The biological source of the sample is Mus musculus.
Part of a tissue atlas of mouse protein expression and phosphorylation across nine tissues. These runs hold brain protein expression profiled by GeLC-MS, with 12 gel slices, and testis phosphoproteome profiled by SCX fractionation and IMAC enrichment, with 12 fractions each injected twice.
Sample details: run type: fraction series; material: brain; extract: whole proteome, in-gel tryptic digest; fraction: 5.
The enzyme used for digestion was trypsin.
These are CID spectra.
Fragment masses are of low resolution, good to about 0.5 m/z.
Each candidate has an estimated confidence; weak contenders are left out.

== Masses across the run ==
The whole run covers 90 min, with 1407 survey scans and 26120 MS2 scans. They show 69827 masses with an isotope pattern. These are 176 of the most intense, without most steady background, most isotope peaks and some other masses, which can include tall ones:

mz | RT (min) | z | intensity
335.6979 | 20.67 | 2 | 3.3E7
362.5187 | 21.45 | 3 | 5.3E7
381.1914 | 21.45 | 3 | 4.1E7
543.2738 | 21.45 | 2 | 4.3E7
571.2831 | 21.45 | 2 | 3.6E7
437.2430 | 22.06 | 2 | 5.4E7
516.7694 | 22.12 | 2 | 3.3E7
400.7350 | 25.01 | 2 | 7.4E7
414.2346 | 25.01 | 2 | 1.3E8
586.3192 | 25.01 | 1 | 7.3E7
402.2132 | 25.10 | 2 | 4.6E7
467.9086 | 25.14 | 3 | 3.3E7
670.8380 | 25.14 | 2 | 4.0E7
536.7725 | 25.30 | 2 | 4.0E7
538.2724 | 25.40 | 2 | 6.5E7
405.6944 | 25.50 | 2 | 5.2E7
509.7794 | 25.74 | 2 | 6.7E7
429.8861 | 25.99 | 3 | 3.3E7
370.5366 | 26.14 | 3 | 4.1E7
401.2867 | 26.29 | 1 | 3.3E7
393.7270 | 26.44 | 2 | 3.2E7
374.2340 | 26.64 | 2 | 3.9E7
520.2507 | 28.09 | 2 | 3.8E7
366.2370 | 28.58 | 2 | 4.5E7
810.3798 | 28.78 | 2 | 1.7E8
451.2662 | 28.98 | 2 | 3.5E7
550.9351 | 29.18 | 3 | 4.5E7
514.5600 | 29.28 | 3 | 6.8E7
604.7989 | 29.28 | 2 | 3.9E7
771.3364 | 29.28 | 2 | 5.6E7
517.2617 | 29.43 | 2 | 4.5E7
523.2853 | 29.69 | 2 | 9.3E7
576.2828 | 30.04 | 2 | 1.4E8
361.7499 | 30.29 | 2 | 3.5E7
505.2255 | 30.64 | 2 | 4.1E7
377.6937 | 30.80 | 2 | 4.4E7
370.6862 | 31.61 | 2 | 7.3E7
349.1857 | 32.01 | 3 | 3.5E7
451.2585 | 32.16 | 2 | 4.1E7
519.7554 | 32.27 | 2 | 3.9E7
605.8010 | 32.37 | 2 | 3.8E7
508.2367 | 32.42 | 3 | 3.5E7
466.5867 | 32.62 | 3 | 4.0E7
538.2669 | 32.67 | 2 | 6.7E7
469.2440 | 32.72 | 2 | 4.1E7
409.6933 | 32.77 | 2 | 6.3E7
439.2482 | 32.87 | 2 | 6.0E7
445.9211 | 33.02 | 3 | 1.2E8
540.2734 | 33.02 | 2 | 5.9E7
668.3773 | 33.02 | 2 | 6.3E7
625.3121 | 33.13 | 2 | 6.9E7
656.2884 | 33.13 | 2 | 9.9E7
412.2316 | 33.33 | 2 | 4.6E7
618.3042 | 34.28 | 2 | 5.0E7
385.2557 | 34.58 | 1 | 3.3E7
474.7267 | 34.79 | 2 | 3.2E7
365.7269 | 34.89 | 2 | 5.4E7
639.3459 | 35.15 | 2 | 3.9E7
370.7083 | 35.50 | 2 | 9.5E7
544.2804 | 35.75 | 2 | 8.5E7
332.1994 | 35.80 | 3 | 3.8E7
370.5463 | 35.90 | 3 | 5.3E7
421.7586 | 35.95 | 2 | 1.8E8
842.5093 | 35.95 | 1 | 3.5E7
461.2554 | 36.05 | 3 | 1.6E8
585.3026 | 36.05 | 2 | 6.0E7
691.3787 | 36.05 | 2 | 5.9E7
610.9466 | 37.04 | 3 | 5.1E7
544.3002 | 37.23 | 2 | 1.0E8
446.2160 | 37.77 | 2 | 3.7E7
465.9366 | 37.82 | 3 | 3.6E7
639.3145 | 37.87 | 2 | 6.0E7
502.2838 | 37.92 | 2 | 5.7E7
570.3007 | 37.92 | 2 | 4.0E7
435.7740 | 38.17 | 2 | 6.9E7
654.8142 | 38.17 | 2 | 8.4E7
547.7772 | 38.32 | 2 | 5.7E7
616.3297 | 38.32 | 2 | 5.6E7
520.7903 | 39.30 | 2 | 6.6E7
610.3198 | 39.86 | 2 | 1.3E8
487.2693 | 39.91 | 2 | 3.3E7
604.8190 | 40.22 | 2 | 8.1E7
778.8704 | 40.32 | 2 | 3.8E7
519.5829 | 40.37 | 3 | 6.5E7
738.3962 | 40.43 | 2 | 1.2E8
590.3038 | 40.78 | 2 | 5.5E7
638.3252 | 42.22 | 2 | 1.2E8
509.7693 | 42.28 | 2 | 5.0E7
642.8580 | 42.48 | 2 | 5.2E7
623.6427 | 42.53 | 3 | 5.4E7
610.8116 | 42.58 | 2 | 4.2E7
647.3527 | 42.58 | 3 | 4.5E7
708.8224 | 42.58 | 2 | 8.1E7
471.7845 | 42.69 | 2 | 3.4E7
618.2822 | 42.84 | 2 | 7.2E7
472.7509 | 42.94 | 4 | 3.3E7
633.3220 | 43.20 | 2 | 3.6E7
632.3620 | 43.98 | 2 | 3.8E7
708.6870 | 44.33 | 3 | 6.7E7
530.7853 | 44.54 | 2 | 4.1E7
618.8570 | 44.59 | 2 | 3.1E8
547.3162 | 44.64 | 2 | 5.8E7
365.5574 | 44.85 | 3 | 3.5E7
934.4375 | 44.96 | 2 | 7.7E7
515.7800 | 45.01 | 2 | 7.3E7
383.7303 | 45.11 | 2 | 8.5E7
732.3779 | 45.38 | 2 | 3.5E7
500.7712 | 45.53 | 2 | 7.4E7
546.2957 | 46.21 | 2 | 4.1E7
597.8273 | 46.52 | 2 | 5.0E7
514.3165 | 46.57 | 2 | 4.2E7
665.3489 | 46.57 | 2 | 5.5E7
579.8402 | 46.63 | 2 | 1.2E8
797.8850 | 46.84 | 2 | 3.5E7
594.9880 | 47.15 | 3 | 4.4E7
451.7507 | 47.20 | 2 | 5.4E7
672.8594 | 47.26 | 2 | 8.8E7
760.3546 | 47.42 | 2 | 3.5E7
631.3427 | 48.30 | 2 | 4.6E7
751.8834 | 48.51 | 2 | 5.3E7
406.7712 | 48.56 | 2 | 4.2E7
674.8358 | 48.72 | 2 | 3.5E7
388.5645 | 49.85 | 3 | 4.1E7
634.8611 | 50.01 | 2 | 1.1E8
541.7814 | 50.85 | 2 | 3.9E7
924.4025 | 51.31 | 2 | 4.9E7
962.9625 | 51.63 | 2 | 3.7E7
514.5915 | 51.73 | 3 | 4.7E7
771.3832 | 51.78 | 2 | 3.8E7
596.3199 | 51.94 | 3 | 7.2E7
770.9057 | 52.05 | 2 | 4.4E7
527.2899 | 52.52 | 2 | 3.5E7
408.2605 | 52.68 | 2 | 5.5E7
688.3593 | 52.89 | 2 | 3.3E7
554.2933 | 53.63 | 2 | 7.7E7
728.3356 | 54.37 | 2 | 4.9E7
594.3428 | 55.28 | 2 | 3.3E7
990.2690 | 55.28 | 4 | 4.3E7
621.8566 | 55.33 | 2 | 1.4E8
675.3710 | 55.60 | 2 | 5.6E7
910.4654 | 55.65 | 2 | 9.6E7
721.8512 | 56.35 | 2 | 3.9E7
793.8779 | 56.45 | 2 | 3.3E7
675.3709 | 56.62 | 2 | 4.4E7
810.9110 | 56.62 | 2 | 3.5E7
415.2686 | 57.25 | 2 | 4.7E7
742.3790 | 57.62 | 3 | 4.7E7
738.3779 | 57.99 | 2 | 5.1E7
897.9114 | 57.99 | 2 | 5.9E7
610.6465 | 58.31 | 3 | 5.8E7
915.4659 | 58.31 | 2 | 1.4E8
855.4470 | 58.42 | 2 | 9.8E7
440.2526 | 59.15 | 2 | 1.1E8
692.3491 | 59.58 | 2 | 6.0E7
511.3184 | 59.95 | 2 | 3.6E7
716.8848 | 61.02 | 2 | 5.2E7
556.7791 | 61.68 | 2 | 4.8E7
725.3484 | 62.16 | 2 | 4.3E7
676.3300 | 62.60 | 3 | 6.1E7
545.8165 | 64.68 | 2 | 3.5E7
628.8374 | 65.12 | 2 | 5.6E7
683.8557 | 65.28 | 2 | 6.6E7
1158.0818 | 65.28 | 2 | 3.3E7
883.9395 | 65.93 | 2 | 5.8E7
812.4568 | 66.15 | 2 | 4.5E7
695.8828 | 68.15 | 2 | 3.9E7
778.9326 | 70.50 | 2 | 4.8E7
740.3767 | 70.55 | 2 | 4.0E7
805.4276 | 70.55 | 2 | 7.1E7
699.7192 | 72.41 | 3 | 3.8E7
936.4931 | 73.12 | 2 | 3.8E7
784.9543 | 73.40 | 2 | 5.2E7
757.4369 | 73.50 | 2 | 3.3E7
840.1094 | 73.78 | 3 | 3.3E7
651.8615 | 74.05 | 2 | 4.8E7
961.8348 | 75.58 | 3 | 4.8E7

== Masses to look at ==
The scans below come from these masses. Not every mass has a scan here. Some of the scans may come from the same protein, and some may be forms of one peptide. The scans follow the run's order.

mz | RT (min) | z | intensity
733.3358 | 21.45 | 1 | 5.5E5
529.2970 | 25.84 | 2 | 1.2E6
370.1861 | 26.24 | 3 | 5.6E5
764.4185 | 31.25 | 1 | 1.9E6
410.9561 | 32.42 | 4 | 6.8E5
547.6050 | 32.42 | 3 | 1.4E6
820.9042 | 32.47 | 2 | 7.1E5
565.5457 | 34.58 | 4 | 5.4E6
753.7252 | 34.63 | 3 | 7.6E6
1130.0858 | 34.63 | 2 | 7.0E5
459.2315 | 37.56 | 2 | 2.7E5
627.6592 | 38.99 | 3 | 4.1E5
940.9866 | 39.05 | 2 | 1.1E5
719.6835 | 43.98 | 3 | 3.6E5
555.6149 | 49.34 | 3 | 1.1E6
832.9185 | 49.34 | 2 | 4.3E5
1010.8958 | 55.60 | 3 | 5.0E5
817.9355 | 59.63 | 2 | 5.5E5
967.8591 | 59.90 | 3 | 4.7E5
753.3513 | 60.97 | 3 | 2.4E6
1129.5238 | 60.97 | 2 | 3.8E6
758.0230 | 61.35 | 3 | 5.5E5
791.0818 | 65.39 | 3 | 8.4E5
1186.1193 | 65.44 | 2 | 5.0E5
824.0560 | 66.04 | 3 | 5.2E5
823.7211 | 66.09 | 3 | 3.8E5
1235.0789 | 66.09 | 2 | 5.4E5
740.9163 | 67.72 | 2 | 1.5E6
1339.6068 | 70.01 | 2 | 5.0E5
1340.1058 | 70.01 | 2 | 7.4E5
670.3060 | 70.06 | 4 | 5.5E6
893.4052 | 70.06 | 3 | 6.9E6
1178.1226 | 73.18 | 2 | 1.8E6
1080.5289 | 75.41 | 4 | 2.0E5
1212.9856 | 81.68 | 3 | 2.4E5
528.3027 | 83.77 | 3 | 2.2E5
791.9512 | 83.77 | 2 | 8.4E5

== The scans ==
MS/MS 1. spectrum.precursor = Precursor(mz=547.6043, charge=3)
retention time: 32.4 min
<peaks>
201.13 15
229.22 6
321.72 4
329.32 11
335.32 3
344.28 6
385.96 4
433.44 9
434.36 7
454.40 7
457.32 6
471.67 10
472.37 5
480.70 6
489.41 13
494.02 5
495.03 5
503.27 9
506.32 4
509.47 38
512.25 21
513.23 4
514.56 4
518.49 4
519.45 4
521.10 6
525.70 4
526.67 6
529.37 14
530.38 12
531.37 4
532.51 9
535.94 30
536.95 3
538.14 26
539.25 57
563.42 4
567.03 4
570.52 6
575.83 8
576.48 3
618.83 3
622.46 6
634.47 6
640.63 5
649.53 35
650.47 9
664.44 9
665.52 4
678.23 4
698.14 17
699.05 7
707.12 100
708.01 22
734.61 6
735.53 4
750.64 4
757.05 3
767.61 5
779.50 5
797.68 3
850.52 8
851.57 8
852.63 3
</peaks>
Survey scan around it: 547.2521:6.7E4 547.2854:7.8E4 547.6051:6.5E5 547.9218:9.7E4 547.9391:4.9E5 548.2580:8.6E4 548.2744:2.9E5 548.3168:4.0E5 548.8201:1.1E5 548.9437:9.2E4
Matched peaks: a2+ at 201.13; b2+ at 229.22; y3+ at 335.32; b3+ at 344.28; y11+++ at 433.44; y8++ at 454.40; y12+++ at 471.67; b8++ at 489.41; y13+++ at 509.47; y9++ at 512.25; y5+ at 563.42; y10++ at 575.83; y11++ at 649.53; y6+ at 664.44; y6+ M+1 at 665.52; y12++ at 707.12; y7+ at 779.50
Sequence: DLDFKDKDTEVSTK
Match confidence: 99%

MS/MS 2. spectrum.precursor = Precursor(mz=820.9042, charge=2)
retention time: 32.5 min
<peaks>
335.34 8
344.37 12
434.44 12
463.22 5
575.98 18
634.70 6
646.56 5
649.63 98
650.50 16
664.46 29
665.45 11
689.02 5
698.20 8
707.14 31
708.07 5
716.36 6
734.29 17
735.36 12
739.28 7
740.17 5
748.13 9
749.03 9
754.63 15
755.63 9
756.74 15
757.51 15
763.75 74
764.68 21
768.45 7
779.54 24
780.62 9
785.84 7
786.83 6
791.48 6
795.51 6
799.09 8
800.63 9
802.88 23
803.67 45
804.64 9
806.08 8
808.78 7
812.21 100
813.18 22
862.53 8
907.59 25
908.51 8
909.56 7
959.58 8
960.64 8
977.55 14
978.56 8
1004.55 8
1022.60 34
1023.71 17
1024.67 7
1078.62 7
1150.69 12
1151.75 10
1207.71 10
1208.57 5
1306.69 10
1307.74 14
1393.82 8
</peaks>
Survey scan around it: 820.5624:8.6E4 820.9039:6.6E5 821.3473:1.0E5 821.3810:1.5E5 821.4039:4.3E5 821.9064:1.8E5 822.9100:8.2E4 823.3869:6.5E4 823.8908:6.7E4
The same neutral mass as scan 1, in a different charge state and at about the same time. Recurring here: scan 1's b3+, y3+, y6+, y7+, y10++, y11++ and y12++.
Matched peaks: y3+ at 335.34; b3+ at 344.37; y4+ at 434.44; a4+ at 463.22; y10++ at 575.98; y6-H2O+ at 646.56; y11++ at 649.63; y6+ at 664.46; y6+ M+1 at 665.45; y12++ at 707.14; b6-H2O+ at 716.36; b6+ at 734.29; b13++ at 748.13; y13-H2O++ at 754.63; y13++ at 763.75; y7+ at 779.54; y7+ M+1 at 780.62; prec-H2O++ at 812.21; b7+ at 862.53; y8+ at 907.59; y8+ M+1 at 908.51; b8-H2O+ at 959.58; b8+ at 977.55; b8+ M+1 at 978.56; y9-H2O+ at 1004.55; y9+ at 1022.60; y9+ M+1 at 1023.71; b9+ at 1078.62; y10+ at 1150.69; y10+ M+1 at 1151.75; b10+ at 1207.71; b10+ M+1 at 1208.57; b11+ at 1306.69; b12+ at 1393.82
Sequence: DLDFKDKDTEVSTK
Match confidence: 99%

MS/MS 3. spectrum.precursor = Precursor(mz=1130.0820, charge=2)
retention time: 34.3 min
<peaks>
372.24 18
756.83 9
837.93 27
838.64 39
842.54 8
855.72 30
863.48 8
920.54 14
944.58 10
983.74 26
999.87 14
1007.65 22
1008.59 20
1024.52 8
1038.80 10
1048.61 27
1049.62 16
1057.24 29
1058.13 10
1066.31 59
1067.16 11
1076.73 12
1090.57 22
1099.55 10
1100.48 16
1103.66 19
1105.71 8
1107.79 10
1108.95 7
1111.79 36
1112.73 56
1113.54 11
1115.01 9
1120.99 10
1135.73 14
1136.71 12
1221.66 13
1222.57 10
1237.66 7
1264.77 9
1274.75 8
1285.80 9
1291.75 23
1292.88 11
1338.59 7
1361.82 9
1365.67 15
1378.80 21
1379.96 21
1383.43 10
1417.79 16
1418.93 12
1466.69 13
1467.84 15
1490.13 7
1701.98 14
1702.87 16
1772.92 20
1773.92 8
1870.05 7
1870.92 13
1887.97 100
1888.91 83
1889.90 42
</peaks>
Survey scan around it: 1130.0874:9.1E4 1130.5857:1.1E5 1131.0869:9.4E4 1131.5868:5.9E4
Matched peaks: y3+ at 372.24; y8+ at 842.54; y16++ at 855.72; b8-H2O+ at 863.48; b18++ at 944.58; b20++ at 1057.24; prec-H2O++ at 1120.99; b11+ at 1221.66; b11+ M+1 at 1222.57; y12-NH3+ at 1274.75; y12+ at 1291.75; y12+ M+1 at 1292.88; y13-NH3+ at 1361.82; y13+ at 1378.80; y13+ M+1 at 1379.96; b13+ at 1417.79; b13+ M+1 at 1418.93; b16+ at 1701.98; b16+ M+1 at 1702.87; b17+ at 1772.92; b17+ M+1 at 1773.92; b18-H2O+ at 1870.05; b18-NH3+ at 1870.92; b18+ at 1887.97; b18+ M+1 at 1888.91
Sequence: GLSYETTESPRPVGQVADKPK
Match confidence: 99%

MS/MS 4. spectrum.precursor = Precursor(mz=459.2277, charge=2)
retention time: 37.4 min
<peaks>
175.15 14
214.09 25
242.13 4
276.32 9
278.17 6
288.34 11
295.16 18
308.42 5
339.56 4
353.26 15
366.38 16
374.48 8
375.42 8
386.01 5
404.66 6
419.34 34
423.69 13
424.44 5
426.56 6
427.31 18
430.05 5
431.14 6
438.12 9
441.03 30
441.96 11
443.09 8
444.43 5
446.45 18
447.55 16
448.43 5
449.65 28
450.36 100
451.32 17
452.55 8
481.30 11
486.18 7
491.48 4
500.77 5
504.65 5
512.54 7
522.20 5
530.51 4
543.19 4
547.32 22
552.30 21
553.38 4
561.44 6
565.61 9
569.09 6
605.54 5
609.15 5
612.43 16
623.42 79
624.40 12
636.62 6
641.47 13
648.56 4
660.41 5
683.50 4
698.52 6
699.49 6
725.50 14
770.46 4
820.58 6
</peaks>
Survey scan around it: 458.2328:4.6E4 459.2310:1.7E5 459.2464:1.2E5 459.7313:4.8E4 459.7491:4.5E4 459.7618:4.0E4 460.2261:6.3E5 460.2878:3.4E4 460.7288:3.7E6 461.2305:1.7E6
Matched peaks: y1+ at 175.15; y2+ at 288.34; b2+ at 295.16; prec-H2O++ at 450.36; y3+ at 451.32; y4+ at 552.30; y4+ M+1 at 553.38; y5+ at 623.42; y5+ M+1 at 624.40; y6+ at 770.46
Sequence: FM(ox)ATYLR
Match confidence: 80%

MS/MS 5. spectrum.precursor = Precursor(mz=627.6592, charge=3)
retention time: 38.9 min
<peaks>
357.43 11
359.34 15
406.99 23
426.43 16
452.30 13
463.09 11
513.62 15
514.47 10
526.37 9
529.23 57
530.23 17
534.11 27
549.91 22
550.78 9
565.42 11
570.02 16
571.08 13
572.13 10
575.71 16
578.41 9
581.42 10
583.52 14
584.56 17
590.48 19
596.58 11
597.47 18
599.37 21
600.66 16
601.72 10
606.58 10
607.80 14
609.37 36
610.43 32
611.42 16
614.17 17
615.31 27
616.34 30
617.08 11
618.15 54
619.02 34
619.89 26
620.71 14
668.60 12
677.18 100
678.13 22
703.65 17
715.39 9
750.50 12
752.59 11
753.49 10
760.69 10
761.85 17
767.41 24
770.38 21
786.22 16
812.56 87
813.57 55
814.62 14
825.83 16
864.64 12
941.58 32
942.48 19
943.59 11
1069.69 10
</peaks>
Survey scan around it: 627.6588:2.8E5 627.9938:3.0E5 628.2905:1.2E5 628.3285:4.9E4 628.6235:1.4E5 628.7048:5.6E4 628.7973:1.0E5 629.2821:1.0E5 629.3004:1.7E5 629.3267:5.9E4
Matched peaks: b6++ or b9+++ at 357.43; y3+ at 359.34; y8++ at 406.99; b4+ at 529.23; b4+ M+1 at 530.23; b5+ at 616.34; y13++ at 677.18; y7+ at 715.39; b14++ at 761.85; y8+ at 812.56; y8+ M+1 at 813.57; b8+ at 941.58; b8+ M+1 at 942.48; b9+ at 1069.69
Sequence: REQDSPPMKPGALDAIR
Match confidence: 90%

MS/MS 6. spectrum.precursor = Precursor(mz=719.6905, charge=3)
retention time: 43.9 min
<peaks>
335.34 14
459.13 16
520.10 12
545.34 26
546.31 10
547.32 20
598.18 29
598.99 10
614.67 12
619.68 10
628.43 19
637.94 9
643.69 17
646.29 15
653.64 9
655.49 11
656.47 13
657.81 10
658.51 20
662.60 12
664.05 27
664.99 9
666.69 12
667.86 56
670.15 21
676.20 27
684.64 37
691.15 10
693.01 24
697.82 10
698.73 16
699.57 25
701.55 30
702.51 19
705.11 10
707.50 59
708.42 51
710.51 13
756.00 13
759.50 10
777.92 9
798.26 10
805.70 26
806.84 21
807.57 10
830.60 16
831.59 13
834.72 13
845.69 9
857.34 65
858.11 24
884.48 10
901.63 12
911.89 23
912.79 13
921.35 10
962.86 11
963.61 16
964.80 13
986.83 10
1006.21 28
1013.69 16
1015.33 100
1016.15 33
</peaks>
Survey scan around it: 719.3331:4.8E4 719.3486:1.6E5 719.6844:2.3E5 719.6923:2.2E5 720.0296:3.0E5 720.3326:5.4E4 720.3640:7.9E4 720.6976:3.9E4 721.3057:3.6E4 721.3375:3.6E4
Matched peaks: y3+ at 335.34; y10++ at 520.10; y5+ at 547.32; b6+ at 598.18; b6+ M+1 at 598.99; b11++ or y6-H2O+ at 628.43; y6+ at 646.29; y12++ at 657.81; b12++ at 664.05; b13++ at 699.57; b14++ at 756.00; y7+ at 759.50; b15++ at 805.70; y8+ at 830.60; y16++ at 857.34; y9+ at 901.63
Sequence: MPSKPGEDFEHAALVPDTSK selected as M+1
Match confidence: 85%
Runners-up: KGGFTLTEEYDDKQPLTSK [10%]

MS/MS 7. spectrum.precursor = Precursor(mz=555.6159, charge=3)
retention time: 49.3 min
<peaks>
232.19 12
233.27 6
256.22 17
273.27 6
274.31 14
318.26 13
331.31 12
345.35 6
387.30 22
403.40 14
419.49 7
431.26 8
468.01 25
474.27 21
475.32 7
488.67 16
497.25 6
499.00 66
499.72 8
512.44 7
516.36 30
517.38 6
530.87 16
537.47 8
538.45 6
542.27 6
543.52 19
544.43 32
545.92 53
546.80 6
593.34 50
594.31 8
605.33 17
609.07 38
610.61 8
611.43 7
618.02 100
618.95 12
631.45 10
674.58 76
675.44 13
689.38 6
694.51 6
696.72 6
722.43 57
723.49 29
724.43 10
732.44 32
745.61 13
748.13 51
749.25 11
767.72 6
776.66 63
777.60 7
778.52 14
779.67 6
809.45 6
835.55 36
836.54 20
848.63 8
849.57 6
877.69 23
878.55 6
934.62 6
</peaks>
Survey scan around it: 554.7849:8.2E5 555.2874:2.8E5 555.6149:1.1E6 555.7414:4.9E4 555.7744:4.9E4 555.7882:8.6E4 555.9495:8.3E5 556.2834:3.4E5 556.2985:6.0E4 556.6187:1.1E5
Matched peaks: y2-H2O+ at 256.22; y2+ at 274.31; b3+ at 318.26; b4+ at 431.26; y4+ at 474.27; y4+ M+1 at 475.32; y8++ at 488.67; y12+++ at 499.00; b9++ at 530.87; b5-H2O+ at 542.27; y5+ at 605.33; y10++ at 618.02; y11++ at 674.58; b6+ at 689.38; y12++ at 748.13; y13++ at 776.66
Sequence: LGFLEEKDQMEAVR
Match confidence: 99%

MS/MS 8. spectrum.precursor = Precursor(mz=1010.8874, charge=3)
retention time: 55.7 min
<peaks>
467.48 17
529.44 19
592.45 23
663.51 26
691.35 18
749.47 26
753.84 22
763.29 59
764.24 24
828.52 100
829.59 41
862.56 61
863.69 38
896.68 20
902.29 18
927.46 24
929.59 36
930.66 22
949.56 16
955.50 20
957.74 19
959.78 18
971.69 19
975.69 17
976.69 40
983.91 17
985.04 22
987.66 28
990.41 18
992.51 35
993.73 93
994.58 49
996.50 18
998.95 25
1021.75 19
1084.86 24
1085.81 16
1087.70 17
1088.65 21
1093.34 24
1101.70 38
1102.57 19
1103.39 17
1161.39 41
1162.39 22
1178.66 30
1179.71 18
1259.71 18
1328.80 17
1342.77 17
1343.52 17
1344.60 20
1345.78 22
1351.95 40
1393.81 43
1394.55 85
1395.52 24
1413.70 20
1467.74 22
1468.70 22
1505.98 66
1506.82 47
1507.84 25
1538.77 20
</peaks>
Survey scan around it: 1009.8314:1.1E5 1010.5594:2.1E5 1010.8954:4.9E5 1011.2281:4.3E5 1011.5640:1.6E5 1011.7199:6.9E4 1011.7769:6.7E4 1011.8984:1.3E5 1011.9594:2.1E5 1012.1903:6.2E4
Matched peaks: b6+ at 749.47; b13++ at 763.29; b7+ at 862.56; b7+ M+1 at 863.69; y10+ at 1021.75; b9+ at 1087.70; b20-H2O++ at 1088.65; b23++ at 1259.71; y25++ at 1351.95; b26++ at 1394.55
Sequence: RGDHPWIPKPVQIPATSQ(deam)PSQPVLGVPK
Match confidence: 45%
Runners-up: RGDHPWIPKPVQ(deam)IPATSQPSQPVLGVPK [10%]; RGDHPWIPKPVQIPATSQPSQ(deam)PVLGVPK [10%]; RGDHPWIPKPVQIPATSQPSQPVLGVPK selected as M+1 [10%]

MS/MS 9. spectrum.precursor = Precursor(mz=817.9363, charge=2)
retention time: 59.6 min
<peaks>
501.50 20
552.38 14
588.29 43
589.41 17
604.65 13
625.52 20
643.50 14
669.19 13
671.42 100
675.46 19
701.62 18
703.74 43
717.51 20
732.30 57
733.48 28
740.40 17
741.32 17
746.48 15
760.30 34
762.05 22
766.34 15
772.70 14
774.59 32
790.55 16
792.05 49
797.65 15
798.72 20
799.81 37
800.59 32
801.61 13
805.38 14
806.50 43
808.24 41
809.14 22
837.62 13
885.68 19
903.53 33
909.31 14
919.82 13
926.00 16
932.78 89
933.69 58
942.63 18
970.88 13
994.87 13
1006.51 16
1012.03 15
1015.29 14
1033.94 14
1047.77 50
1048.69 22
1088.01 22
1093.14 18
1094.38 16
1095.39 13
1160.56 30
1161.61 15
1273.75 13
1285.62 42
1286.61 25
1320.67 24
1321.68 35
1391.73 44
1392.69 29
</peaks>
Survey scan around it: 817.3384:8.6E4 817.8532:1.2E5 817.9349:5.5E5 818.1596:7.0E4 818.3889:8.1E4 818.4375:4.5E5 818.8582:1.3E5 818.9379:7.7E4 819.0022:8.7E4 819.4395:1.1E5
Matched peaks: y5+ at 501.50; y6+ or b5+ at 588.29; y7+ or a6+ at 675.46; y8+ at 732.30; y8+ M+1 at 733.48; b8+ at 903.53; b9-H2O+ at 942.63; b10+ or y11+ at 1047.77; y12+ at 1160.56; y12+ M+1 at 1161.61; y13+ at 1273.75; b13+ at 1320.67; b14+ at 1391.73; b14+ M+1 at 1392.69
Sequence: VYVIIDLSGSSGEAPK
Match confidence: 99%

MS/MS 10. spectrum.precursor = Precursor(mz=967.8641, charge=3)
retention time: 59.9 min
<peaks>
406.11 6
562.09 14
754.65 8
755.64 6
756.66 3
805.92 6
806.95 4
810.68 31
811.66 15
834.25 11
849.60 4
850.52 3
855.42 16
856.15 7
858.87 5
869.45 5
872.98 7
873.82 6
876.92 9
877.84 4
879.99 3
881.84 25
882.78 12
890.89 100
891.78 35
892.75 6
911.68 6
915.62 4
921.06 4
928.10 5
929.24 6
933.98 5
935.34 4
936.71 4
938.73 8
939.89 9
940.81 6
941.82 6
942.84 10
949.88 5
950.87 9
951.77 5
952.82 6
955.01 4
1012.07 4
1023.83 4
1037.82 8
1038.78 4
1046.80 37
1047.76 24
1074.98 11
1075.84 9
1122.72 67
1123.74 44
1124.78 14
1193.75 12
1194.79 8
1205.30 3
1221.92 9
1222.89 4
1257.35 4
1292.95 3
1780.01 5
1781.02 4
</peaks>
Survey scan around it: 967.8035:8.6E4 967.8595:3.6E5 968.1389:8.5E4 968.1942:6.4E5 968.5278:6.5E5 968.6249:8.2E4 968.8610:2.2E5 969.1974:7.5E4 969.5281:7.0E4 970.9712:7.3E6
Matched peaks: y8++ at 406.11; y12++ at 562.09; b8+ at 754.65; b17++ at 805.92; y8+ at 810.68; y8+ M+1 at 811.66; b18++ at 834.25; y18++ at 855.42; y9+ or b19-H2O++ at 881.84; b19++ at 890.89; y19++ at 911.68; y10+ at 938.73; b10+ at 952.82; b11+ at 1023.83; b23-H2O++ at 1037.82; b23++ at 1046.80; y23++ at 1074.98; y12+ at 1122.72; y12+ M+1 at 1123.74; b13+ at 1193.75; b13+ M+1 at 1194.79; b27++ at 1221.92; b28++ at 1257.35; y14+ at 1292.95; b19+ at 1780.01; b19+ M+1 at 1781.02
Sequence: RPASTAGLPTAGLPTAM(ox)GLPSGAPPGVATIR
Match confidence: 99%

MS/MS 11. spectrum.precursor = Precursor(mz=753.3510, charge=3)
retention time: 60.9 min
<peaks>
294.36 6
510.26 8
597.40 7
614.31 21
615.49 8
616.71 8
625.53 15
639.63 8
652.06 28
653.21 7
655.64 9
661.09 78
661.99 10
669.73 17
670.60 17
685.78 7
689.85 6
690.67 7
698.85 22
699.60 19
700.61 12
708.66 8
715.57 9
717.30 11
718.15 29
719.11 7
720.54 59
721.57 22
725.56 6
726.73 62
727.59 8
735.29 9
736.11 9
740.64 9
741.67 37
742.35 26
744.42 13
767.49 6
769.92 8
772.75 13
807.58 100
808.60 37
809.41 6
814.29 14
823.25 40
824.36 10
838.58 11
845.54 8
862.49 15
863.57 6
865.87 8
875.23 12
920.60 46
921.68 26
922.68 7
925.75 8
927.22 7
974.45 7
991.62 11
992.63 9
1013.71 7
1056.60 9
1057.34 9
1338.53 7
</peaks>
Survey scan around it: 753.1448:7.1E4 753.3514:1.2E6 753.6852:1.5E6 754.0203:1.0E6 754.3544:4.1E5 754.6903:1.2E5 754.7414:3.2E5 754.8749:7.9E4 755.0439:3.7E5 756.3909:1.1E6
Matched peaks: y2+ at 294.36; y4+ at 510.26; b6-NH3+ at 597.40; b6+ at 614.31; b6+ M+1 at 615.49; b12-H2O++ at 625.53; y12-H2O++ at 639.63; b13-H2O++ at 661.09; b13++ at 669.73; y13++ at 698.85; y6+ at 720.54; y6+ M+1 at 721.57; b14++ at 726.73; b15++ at 769.92; y14++ at 772.75; y7+ at 807.58; y7+ M+1 at 808.60; y15++ at 823.25; b8+ at 862.49; b8+ M+1 at 863.57; b17++ at 875.23; y8+ at 920.60; y8+ M+1 at 921.68; b18++ at 925.75; y9+ at 991.62; b20++ at 1056.60; b13+ at 1338.53
Sequence: GENQGQTFTC(cam)GSALSPITDFK
Match confidence: 90%

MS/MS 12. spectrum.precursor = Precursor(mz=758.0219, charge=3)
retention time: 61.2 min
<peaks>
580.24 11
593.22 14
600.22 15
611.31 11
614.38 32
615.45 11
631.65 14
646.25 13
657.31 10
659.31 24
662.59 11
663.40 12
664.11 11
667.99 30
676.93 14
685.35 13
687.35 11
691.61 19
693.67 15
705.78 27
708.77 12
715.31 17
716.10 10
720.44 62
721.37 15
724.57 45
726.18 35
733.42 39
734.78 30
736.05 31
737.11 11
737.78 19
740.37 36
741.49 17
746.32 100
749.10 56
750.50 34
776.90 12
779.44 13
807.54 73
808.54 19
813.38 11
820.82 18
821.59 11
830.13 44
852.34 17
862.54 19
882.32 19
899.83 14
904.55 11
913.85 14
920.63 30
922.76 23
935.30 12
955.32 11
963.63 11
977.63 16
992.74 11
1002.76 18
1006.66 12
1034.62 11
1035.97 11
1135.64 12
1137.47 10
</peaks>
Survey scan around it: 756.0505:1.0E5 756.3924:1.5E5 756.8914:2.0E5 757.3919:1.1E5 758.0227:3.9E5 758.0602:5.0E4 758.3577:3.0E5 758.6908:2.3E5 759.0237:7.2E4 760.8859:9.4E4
Matched peaks: b6+ at 614.38; b6+ M+1 at 615.45; b13-H2O++ at 667.99; b13++ at 676.93; b7+ at 715.31; y6+ at 720.44; y6+ M+1 at 721.37; b14-H2O++ at 724.57; b14++ at 733.42; b15++ at 776.90; y14++ at 779.44; y7+ at 807.54; y7+ M+1 at 808.54; y15++ at 830.13; b8+ at 862.54; y8+ at 920.63; y17++ at 922.76; y11+ at 1135.64
Sequence: GENQGQTFTC(pam)GSALSPITDFK
Match confidence: 40%

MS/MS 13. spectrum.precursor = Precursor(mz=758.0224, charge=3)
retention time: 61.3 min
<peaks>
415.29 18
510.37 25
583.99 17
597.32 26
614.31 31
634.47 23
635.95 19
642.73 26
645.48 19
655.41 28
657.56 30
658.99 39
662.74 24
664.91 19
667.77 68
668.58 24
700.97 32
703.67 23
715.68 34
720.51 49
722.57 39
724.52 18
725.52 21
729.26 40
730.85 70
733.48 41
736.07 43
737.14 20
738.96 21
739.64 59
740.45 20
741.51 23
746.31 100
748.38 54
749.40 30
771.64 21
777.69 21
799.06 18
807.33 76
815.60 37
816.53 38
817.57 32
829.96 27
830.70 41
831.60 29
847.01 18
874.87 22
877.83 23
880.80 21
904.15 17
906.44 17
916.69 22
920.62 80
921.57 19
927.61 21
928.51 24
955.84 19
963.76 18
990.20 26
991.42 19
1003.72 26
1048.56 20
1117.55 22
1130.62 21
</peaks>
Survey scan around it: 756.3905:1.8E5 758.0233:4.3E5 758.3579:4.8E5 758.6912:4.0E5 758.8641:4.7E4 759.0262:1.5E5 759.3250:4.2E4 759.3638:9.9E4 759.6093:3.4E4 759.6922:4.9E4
Matched peaks: y4+ at 510.37; b6-NH3+ at 597.32; b6+ at 614.31; y12++ at 655.41; y6+ at 720.51; b14-H2O++ at 724.52; b14++ at 733.48; b16-H2O++ at 816.53; y15++ at 829.96; y8+ at 920.62; y8+ M+1 at 921.57; b19++ at 990.20
Sequence: GENQGQTFTC(pam)GSALSPITDFK
Match confidence: 35%

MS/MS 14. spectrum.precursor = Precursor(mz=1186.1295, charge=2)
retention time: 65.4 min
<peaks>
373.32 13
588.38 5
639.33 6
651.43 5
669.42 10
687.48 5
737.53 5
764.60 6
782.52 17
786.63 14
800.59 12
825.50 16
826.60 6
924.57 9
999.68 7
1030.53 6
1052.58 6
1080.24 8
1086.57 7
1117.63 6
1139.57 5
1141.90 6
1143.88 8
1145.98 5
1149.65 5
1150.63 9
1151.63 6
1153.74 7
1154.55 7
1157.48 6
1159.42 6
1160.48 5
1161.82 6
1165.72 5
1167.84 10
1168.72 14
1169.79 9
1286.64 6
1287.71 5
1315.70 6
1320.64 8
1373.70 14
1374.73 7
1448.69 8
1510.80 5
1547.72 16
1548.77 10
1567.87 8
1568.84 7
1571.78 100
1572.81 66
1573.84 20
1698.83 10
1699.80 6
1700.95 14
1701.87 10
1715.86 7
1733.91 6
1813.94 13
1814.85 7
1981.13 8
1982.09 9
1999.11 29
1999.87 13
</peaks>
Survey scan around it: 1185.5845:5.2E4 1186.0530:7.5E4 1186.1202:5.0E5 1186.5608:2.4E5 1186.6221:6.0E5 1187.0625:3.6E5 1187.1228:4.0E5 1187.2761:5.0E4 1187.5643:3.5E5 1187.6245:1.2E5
Matched peaks: y3+ at 373.32; b7-H2O+ at 782.52; y14++ at 786.63; b7+ at 800.59; y9-NH3+ at 999.68; y10+ at 1117.63; y14+ at 1571.78; y14+ M+1 at 1572.81; y15+ at 1700.95; y15+ M+1 at 1701.87; y16+ at 1813.94; y16+ M+1 at 1814.85; b18-H2O+ at 1981.13; b18+ at 1999.11
Sequence: ITLTEIEPPLM(ox)TATQETIPEK
Match confidence: 90%

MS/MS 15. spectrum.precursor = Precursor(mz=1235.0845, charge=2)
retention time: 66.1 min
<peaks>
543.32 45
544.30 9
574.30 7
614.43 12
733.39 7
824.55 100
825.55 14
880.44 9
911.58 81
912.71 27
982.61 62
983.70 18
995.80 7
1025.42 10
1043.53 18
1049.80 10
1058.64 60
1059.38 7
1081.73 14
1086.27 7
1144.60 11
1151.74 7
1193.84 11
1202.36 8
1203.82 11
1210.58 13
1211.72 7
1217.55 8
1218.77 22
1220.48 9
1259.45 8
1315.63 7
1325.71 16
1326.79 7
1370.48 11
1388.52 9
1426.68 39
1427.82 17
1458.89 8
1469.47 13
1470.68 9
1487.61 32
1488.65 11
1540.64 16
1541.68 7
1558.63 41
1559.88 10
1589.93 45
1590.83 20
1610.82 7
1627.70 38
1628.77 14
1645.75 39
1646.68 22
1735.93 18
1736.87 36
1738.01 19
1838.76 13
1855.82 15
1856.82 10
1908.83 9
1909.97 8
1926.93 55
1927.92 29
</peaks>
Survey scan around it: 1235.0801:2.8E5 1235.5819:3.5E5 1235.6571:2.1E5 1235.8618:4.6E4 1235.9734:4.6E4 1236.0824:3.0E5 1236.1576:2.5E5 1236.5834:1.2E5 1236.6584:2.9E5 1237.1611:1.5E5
Matched peaks: y5+ at 543.32; y5+ M+1 at 544.30; y6+ at 614.43; b7+ at 733.39; y8+ at 824.55; y8+ M+1 at 825.55; b8+ at 880.44; y9+ at 911.58; y9+ M+1 at 912.71; y10+ at 982.61; y10+ M+1 at 983.70; b9-H2O+ at 1025.42; b9+ at 1043.53; y11+ at 1081.73; b10+ at 1144.60; y12+ at 1210.58; y12+ M+1 at 1211.72; b11+ at 1259.45; y13+ at 1325.71; y13+ M+1 at 1326.79; b12-H2O+ at 1370.48; b12+ at 1388.52; y14+ at 1426.68; y14+ M+1 at 1427.82; b13+ at 1487.61; b13+ M+1 at 1488.65; b14-H2O+ at 1540.64; b14+ at 1558.63; y15+ at 1589.93; y15+ M+1 at 1590.83; b15-H2O+ at 1627.70; b15-H2O+ M+1 at 1628.77; b15+ at 1645.75; b15+ M+1 at 1646.68; y16+ at 1736.87; y16+ M+1 at 1738.01; b17+ at 1855.82; b17+ M+1 at 1856.82; b18-H2O+ at 1908.83; b18-H2O+ M+1 at 1909.97; b18+ at 1926.93; b18+ M+1 at 1927.92
Sequence: AGSEEC(cam)VFYTDEVASPLAPDLAK
Match confidence: 99%

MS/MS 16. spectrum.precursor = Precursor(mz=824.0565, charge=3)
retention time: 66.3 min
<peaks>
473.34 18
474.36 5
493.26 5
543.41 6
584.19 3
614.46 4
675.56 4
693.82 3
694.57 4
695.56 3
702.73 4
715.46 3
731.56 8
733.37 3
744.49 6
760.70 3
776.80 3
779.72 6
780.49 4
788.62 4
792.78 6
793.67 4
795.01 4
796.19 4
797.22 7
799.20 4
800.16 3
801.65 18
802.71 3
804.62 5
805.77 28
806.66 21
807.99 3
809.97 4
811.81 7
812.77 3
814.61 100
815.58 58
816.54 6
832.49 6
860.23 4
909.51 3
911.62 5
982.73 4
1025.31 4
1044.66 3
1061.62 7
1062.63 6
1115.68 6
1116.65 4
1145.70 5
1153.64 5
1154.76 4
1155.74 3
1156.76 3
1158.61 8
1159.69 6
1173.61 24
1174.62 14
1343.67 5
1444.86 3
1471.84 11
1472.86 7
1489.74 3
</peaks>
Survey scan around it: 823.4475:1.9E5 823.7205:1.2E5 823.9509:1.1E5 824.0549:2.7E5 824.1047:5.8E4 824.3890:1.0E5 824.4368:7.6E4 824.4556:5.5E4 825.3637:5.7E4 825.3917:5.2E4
Matched peaks: y5+ at 543.41; y6+ at 614.46; b7+ at 733.37; b13++ at 744.49; b15-H2O++ at 814.61; y9+ at 911.62
Sequence: AGSEEC(cam)VFYTDEVASPLAPDLAK selected as M+1
Match confidence: 85%

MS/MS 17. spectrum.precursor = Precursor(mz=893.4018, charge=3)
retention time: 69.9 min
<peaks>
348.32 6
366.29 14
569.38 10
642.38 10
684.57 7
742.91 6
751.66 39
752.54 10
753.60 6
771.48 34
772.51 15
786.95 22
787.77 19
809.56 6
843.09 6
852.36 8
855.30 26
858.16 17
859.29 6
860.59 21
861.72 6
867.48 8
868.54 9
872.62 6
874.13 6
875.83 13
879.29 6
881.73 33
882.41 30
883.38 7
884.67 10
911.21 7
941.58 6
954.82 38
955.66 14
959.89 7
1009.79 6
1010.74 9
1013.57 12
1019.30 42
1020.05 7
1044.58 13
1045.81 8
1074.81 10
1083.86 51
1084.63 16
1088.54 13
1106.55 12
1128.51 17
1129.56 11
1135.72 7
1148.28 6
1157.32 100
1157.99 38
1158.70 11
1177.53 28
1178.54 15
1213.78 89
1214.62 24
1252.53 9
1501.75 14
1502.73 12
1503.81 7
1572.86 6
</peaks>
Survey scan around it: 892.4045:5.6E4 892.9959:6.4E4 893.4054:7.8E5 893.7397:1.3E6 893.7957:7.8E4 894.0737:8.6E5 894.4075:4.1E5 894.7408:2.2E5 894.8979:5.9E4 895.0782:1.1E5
Matched peaks: b3-H2O+ at 348.32; b3+ at 366.29; y4+ at 569.38; b5+ at 642.38; y5+ at 684.57; y12++ at 751.66; y6+ at 771.48; y6+ M+1 at 772.51; y13++ at 786.95; y20+++ at 809.56; y21+++ at 855.30; y14++ at 860.59; y7-NH3+ at 867.48; y7+ at 884.67; y15++ at 911.21; b8-H2O+ at 941.58; y16++ or b16++ at 954.82; y8+ at 1013.57; y17++ at 1019.30; y18++ at 1083.86; b9-H2O+ at 1088.54; b9+ at 1106.55; y9+ at 1128.51; y9+ M+1 at 1129.56; y19-H2O++ at 1148.28; y19++ at 1157.32; b10+ at 1177.53; b10+ M+1 at 1178.54; y20++ at 1213.78; b21++ at 1252.53; y12+ at 1501.75; y12+ M+1 at 1502.73; y13+ at 1572.86
Sequence: DHLFEESTFAPYIDELSDEQHR
Match confidence: 99%

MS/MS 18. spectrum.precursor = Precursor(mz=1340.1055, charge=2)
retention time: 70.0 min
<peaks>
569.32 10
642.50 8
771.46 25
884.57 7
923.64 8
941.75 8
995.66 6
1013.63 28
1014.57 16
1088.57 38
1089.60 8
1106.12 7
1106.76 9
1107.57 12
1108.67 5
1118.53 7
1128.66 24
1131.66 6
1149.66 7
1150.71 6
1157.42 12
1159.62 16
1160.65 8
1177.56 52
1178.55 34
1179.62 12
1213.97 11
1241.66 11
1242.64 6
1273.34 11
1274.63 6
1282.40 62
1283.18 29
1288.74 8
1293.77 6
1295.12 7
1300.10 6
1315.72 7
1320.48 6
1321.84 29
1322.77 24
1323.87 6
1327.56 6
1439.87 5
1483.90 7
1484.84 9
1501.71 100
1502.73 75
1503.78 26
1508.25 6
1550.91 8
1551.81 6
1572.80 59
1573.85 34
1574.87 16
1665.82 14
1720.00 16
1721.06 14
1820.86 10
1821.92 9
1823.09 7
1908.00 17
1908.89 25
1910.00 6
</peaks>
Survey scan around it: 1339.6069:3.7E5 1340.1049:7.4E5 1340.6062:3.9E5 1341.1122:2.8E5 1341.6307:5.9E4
Matched peaks: y4+ at 569.32; b5+ at 642.50; y6+ or b6+ at 771.46; y7+ at 884.57; y8-H2O+ at 995.66; y8+ at 1013.63; y8+ M+1 at 1014.57; b9-H2O+ at 1088.57; b9-H2O+ M+1 at 1089.60; b9+ at 1106.76; y9+ at 1128.66; a10+ at 1149.66; y19++ at 1157.42; b10-H2O+ at 1159.62; b10-H2O+ M+1 at 1160.65; b10+ at 1177.56; b10+ M+1 at 1178.55; y20++ at 1213.97; y10+ at 1241.66; y10+ M+1 at 1242.64; y21-H2O++ at 1273.34; b11+ at 1274.63; y21++ at 1282.40; y12-H2O+ at 1483.90; y12-NH3+ at 1484.84; y12+ at 1501.71; y12+ M+1 at 1502.73; b13+ at 1550.91; b13+ M+1 at 1551.81; y13+ at 1572.80; y13+ M+1 at 1573.85; b14+ at 1665.82; y14+ at 1720.00; y14+ M+1 at 1721.06; y15+ at 1820.86; y15+ M+1 at 1821.92; y16+ or b16+ at 1908.00
Sequence: DHLFEESTFAPYIDELSDEQHR selected as M+1
Match confidence: 99%

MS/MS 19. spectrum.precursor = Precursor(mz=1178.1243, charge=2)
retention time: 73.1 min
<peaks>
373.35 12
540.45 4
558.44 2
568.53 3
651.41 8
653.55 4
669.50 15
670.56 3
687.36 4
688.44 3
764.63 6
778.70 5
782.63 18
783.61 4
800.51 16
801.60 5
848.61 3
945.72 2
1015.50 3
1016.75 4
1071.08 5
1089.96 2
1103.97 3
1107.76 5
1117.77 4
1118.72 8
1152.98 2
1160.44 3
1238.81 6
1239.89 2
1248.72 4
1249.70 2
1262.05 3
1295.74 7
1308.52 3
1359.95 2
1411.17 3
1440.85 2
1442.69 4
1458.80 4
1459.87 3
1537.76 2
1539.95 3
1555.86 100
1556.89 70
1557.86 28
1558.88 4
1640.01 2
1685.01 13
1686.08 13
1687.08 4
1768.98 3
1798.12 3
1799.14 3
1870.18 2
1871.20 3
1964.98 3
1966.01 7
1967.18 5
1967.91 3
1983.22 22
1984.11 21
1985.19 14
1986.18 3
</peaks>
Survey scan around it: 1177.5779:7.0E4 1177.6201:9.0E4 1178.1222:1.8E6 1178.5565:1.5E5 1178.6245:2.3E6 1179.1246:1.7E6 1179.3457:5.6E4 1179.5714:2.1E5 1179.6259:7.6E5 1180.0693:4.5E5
Compared with scan 14, this peptide measures about 16.01 Da lighter. Recurring here: scan 14's b7+, y3+ and y10+. Moved by the same mass, divided by the ion's charge: that scan's b18+ to 1983.22, y14+ to 1555.86, y14++ to 778.70, y15+ to 1685.01, y16+ to 1798.12.
Matched peaks: y3+ at 373.35; b5-H2O+ at 540.45; b5+ at 558.44; b6-H2O+ at 653.55; y14++ at 778.70; b7-H2O+ at 782.63; b7-H2O+ M+1 at 783.61; b7+ at 800.51; b7+ M+1 at 801.60; y8+ at 945.72; y9+ at 1016.75; y19++ at 1071.08; b10+ at 1107.76; y10+ at 1117.77; b11+ at 1238.81; b11+ M+1 at 1239.89; y11+ at 1248.72; y11+ M+1 at 1249.70; y13-H2O+ at 1440.85; y13+ at 1458.80; y13+ M+1 at 1459.87; y14+ at 1555.86; y14+ M+1 at 1556.89; b15+ at 1640.01; y15+ at 1685.01; y15+ M+1 at 1686.08; b16+ at 1768.98; y16+ at 1798.12; y16+ M+1 at 1799.14; b17+ at 1870.18; b17+ M+1 at 1871.20; b18+ at 1983.22; b18+ M+1 at 1984.11
Sequence: ITLTEIEPPLMTATQETIPEK
Match confidence: 99%

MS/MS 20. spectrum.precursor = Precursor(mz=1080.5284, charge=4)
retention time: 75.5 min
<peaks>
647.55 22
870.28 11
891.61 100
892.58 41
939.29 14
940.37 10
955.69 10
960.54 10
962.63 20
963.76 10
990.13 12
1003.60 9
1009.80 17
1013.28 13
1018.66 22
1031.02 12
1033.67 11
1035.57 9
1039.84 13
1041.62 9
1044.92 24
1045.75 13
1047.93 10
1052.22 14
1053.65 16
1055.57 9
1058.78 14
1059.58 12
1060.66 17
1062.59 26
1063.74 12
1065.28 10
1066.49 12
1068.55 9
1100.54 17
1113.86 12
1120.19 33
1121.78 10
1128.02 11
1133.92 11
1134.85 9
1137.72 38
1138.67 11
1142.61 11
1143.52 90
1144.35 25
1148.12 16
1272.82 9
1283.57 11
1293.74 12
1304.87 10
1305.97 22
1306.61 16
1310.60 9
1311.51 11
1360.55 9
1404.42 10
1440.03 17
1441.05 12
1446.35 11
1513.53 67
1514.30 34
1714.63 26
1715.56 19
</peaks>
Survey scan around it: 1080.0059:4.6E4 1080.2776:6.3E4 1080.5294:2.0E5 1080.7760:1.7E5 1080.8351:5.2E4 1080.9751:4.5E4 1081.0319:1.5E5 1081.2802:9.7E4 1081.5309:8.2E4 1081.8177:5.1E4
Matched peaks: y8+ at 891.61; y8+ M+1 at 892.58; b17++ at 955.69; y9+ at 962.63; y9+ M+1 at 963.76; y18++ or y27+++ at 990.13; y19++ at 1018.66; y10+ at 1033.67; b30+++ at 1120.19; b20++ at 1142.61; b31+++ at 1143.52; y12+ at 1293.74; b23++ at 1306.61; b26++ at 1440.03; y28++ at 1513.53
Sequence: FDSTHPEGYLFGENSDLNFLGN(deam)RPVAFPYAAPPPQEPVK
Match confidence: 25%
Runners-up: FDSTHPEGYLFGENSDLNFLGNRPVAFPYAAPPPQEPVK selected as M+1 [20%]; FDSTHPEGYLFGEN(deam)SDLNFLGNRPVAFPYAAPPPQEPVK [10%]; FDSTHPEGYLFGENSDLN(deam)FLGNRPVAFPYAAPPPQEPVK [10%]

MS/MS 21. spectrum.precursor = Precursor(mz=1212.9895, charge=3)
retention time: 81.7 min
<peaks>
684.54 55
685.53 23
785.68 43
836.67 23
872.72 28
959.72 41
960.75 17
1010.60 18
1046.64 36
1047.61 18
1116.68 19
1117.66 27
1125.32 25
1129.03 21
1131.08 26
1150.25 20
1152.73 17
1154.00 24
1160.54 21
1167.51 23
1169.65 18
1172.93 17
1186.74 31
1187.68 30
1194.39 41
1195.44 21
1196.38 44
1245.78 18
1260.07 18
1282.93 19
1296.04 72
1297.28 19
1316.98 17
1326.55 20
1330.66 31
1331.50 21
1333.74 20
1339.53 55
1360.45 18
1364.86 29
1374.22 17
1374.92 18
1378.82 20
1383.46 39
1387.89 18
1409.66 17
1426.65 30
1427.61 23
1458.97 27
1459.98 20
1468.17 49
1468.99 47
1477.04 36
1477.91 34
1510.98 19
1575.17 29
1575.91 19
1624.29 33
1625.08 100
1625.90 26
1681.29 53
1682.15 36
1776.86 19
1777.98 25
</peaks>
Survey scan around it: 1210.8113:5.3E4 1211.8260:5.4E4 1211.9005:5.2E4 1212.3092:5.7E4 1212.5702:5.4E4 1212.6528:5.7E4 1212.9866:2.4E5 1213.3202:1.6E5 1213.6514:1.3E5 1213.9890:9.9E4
Matched peaks: y6+ at 684.54; y6+ M+1 at 685.53; y7+ at 785.68; y8+ at 872.72; y9+ at 959.72; y9+ M+1 at 960.75; y10+ at 1046.64; y10+ M+1 at 1047.61; y11+ at 1117.66; b22++ at 1125.32; b24++ at 1196.38; y12+ at 1245.78; b26++ at 1296.04; y13+ at 1316.98; b27++ at 1339.53; y14+ at 1387.89; b29++ at 1426.65; b30++ at 1477.04; b15+ at 1510.98; b32++ at 1575.17; b33++ at 1624.29; b34++ at 1681.29
Sequence: HAVPTNSLTGNAYALSSPLQLLAAQASSSTPVVITR selected as M+1
Match confidence: 70%
Runners-up: HAVPTNSLTGNAYALSSPLQ(deam)LLAAQASSSTPVVITR [5%]; HAVPTNSLTGN(deam)AYALSSPLQLLAAQASSSTPVVITR [5%]

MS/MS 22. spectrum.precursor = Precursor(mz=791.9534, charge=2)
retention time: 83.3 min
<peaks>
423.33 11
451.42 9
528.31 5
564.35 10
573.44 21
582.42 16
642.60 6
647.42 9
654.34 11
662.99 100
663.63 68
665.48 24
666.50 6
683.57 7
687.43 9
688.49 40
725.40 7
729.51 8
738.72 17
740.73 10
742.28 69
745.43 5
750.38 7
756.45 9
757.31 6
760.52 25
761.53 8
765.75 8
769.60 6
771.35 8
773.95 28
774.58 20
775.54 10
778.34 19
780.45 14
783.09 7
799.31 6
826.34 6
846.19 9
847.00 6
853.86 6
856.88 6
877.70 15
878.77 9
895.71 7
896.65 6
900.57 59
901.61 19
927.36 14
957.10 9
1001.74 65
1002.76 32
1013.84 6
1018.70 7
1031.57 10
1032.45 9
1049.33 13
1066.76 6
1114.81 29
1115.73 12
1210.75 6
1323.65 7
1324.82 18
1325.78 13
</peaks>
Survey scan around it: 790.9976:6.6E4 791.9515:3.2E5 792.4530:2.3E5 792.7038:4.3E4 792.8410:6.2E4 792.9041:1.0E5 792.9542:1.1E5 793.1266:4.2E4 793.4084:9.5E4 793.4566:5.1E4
Matched peaks: b5-H2O+ at 564.35; y5+ at 573.44; b5+ at 582.42; y12++ at 662.99; b6-H2O+ at 665.48; b6-H2O+ M+1 at 666.50; b6+ at 683.57; y6+ at 688.49; y7-H2O+ at 769.60; prec-H2O++ at 783.09; b8-H2O+ at 877.70; b8-H2O+ M+1 at 878.77; b8+ at 895.71; y8+ at 900.57; y8+ M+1 at 901.61; y9+ at 1001.74; y9+ M+1 at 1002.76; y10+ at 1114.81; y10+ M+1 at 1115.73; b11+ at 1210.75; b12+ at 1323.65; y12+ at 1324.82; y12+ M+1 at 1325.78
Sequence: EEPILTLVDEAIIK
Match confidence: 99%

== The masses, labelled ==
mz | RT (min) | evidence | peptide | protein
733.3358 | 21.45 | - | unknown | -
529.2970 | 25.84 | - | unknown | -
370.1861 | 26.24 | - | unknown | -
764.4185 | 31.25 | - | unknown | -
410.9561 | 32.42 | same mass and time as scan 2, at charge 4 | DLDFKDKDTEVSTK | Rtn1
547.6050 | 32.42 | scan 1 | DLDFKDKDTEVSTK | Rtn1
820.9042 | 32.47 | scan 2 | DLDFKDKDTEVSTK | Rtn1
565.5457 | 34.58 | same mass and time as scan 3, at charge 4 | GLSYETTESPRPVGQVADKPK | Rtn1
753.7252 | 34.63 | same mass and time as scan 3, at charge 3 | GLSYETTESPRPVGQVADKPK | Rtn1
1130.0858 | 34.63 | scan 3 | GLSYETTESPRPVGQVADKPK | Rtn1
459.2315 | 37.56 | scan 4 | FM(ox)ATYLR (uncertain) | Prkce (or a close relative), if the peptide is right
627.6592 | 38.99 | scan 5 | REQDSPPMKPGALDAIR | Rtn1
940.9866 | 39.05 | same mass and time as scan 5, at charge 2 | REQDSPPMKPGALDAIR | Rtn1
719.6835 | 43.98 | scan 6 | MPSKPGEDFEHAALVPDTSK selected as M+1 | Map2
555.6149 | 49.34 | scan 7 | LGFLEEKDQMEAVR | Dpp6
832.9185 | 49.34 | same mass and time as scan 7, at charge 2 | LGFLEEKDQMEAVR | Dpp6
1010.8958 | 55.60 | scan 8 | RGDHPWIPKPVQIPATSQ(deam)PSQPVLGVPK (only a guess) | Map6, if the peptide is right
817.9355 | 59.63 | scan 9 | VYVIIDLSGSSGEAPK | Prkce
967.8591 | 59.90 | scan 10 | RPASTAGLPTAGLPTAM(ox)GLPSGAPPGVATIR | Mtss2
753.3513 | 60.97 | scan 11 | GENQGQTFTC(cam)GSALSPITDFK | Dpp6
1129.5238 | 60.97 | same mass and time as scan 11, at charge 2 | GENQGQTFTC(cam)GSALSPITDFK | Dpp6
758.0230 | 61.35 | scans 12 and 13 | GENQGQTFTC(pam)GSALSPITDFK (only a guess) | Dpp6, if the peptide is right
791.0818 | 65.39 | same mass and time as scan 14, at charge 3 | ITLTEIEPPLM(ox)TATQETIPEK | Rtn1
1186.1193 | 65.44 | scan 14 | ITLTEIEPPLM(ox)TATQETIPEK | Rtn1
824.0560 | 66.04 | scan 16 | AGSEEC(cam)VFYTDEVASPLAPDLAK selected as M+1 | Mtss2
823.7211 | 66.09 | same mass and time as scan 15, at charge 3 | AGSEEC(cam)VFYTDEVASPLAPDLAK | Mtss2
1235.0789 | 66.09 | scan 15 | AGSEEC(cam)VFYTDEVASPLAPDLAK | Mtss2
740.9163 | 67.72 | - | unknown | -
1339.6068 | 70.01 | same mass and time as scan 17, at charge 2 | DHLFEESTFAPYIDELSDEQHR | Rtn1
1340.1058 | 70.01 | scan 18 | DHLFEESTFAPYIDELSDEQHR selected as M+1 | Rtn1
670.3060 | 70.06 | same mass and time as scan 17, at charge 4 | DHLFEESTFAPYIDELSDEQHR | Rtn1
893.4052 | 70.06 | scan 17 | DHLFEESTFAPYIDELSDEQHR | Rtn1
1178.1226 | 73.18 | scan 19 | ITLTEIEPPLMTATQETIPEK | Rtn1
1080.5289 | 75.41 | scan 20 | FDSTHPEGYLFGENSDLNFLGN(deam)RPVAFPYAAPPPQEPVK (only a guess) | Rnf157, if the peptide is right
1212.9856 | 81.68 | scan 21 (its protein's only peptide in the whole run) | HAVPTNSLTGNAYALSSPLQLLAAQASSSTPVVITR selected as M+1 (modification uncertain) | Foxk1 (rests on one peptide)
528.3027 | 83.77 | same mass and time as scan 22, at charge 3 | EEPILTLVDEAIIK | Prkce
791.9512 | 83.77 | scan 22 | EEPILTLVDEAIIK | Prkce

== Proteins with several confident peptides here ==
- Scans 1, 2, 3, 5, 14, 17, 18 and 19: 5 peptides of Reticulon-1 (Rtn1, Q8K0T0). These scans cover residues 219-232, 252-273, 283-303, 365-385 and 483-499 of its 780 residues.
- Scans 7 and 11: 2 peptides of A-type potassium channel modulatory protein DPP6 (Dpp6, Q9Z218). These scans cover residues 619-632 and 665-685 of its 804 residues. Scans 12 and 13 may belong here too.
- Scans 9 and 22: 2 peptides of Protein kinase C epsilon type (Prkce, P16054). These scans cover residues 125-140 and 705-718 of its 737 residues. Scan 4 may belong here too.
- Scans 10, 15 and 16: 2 peptides of Protein MTSS 2 (Mtss2, Q6P9S0). These scans cover residues 498-528 and 573-595 of its 715 residues.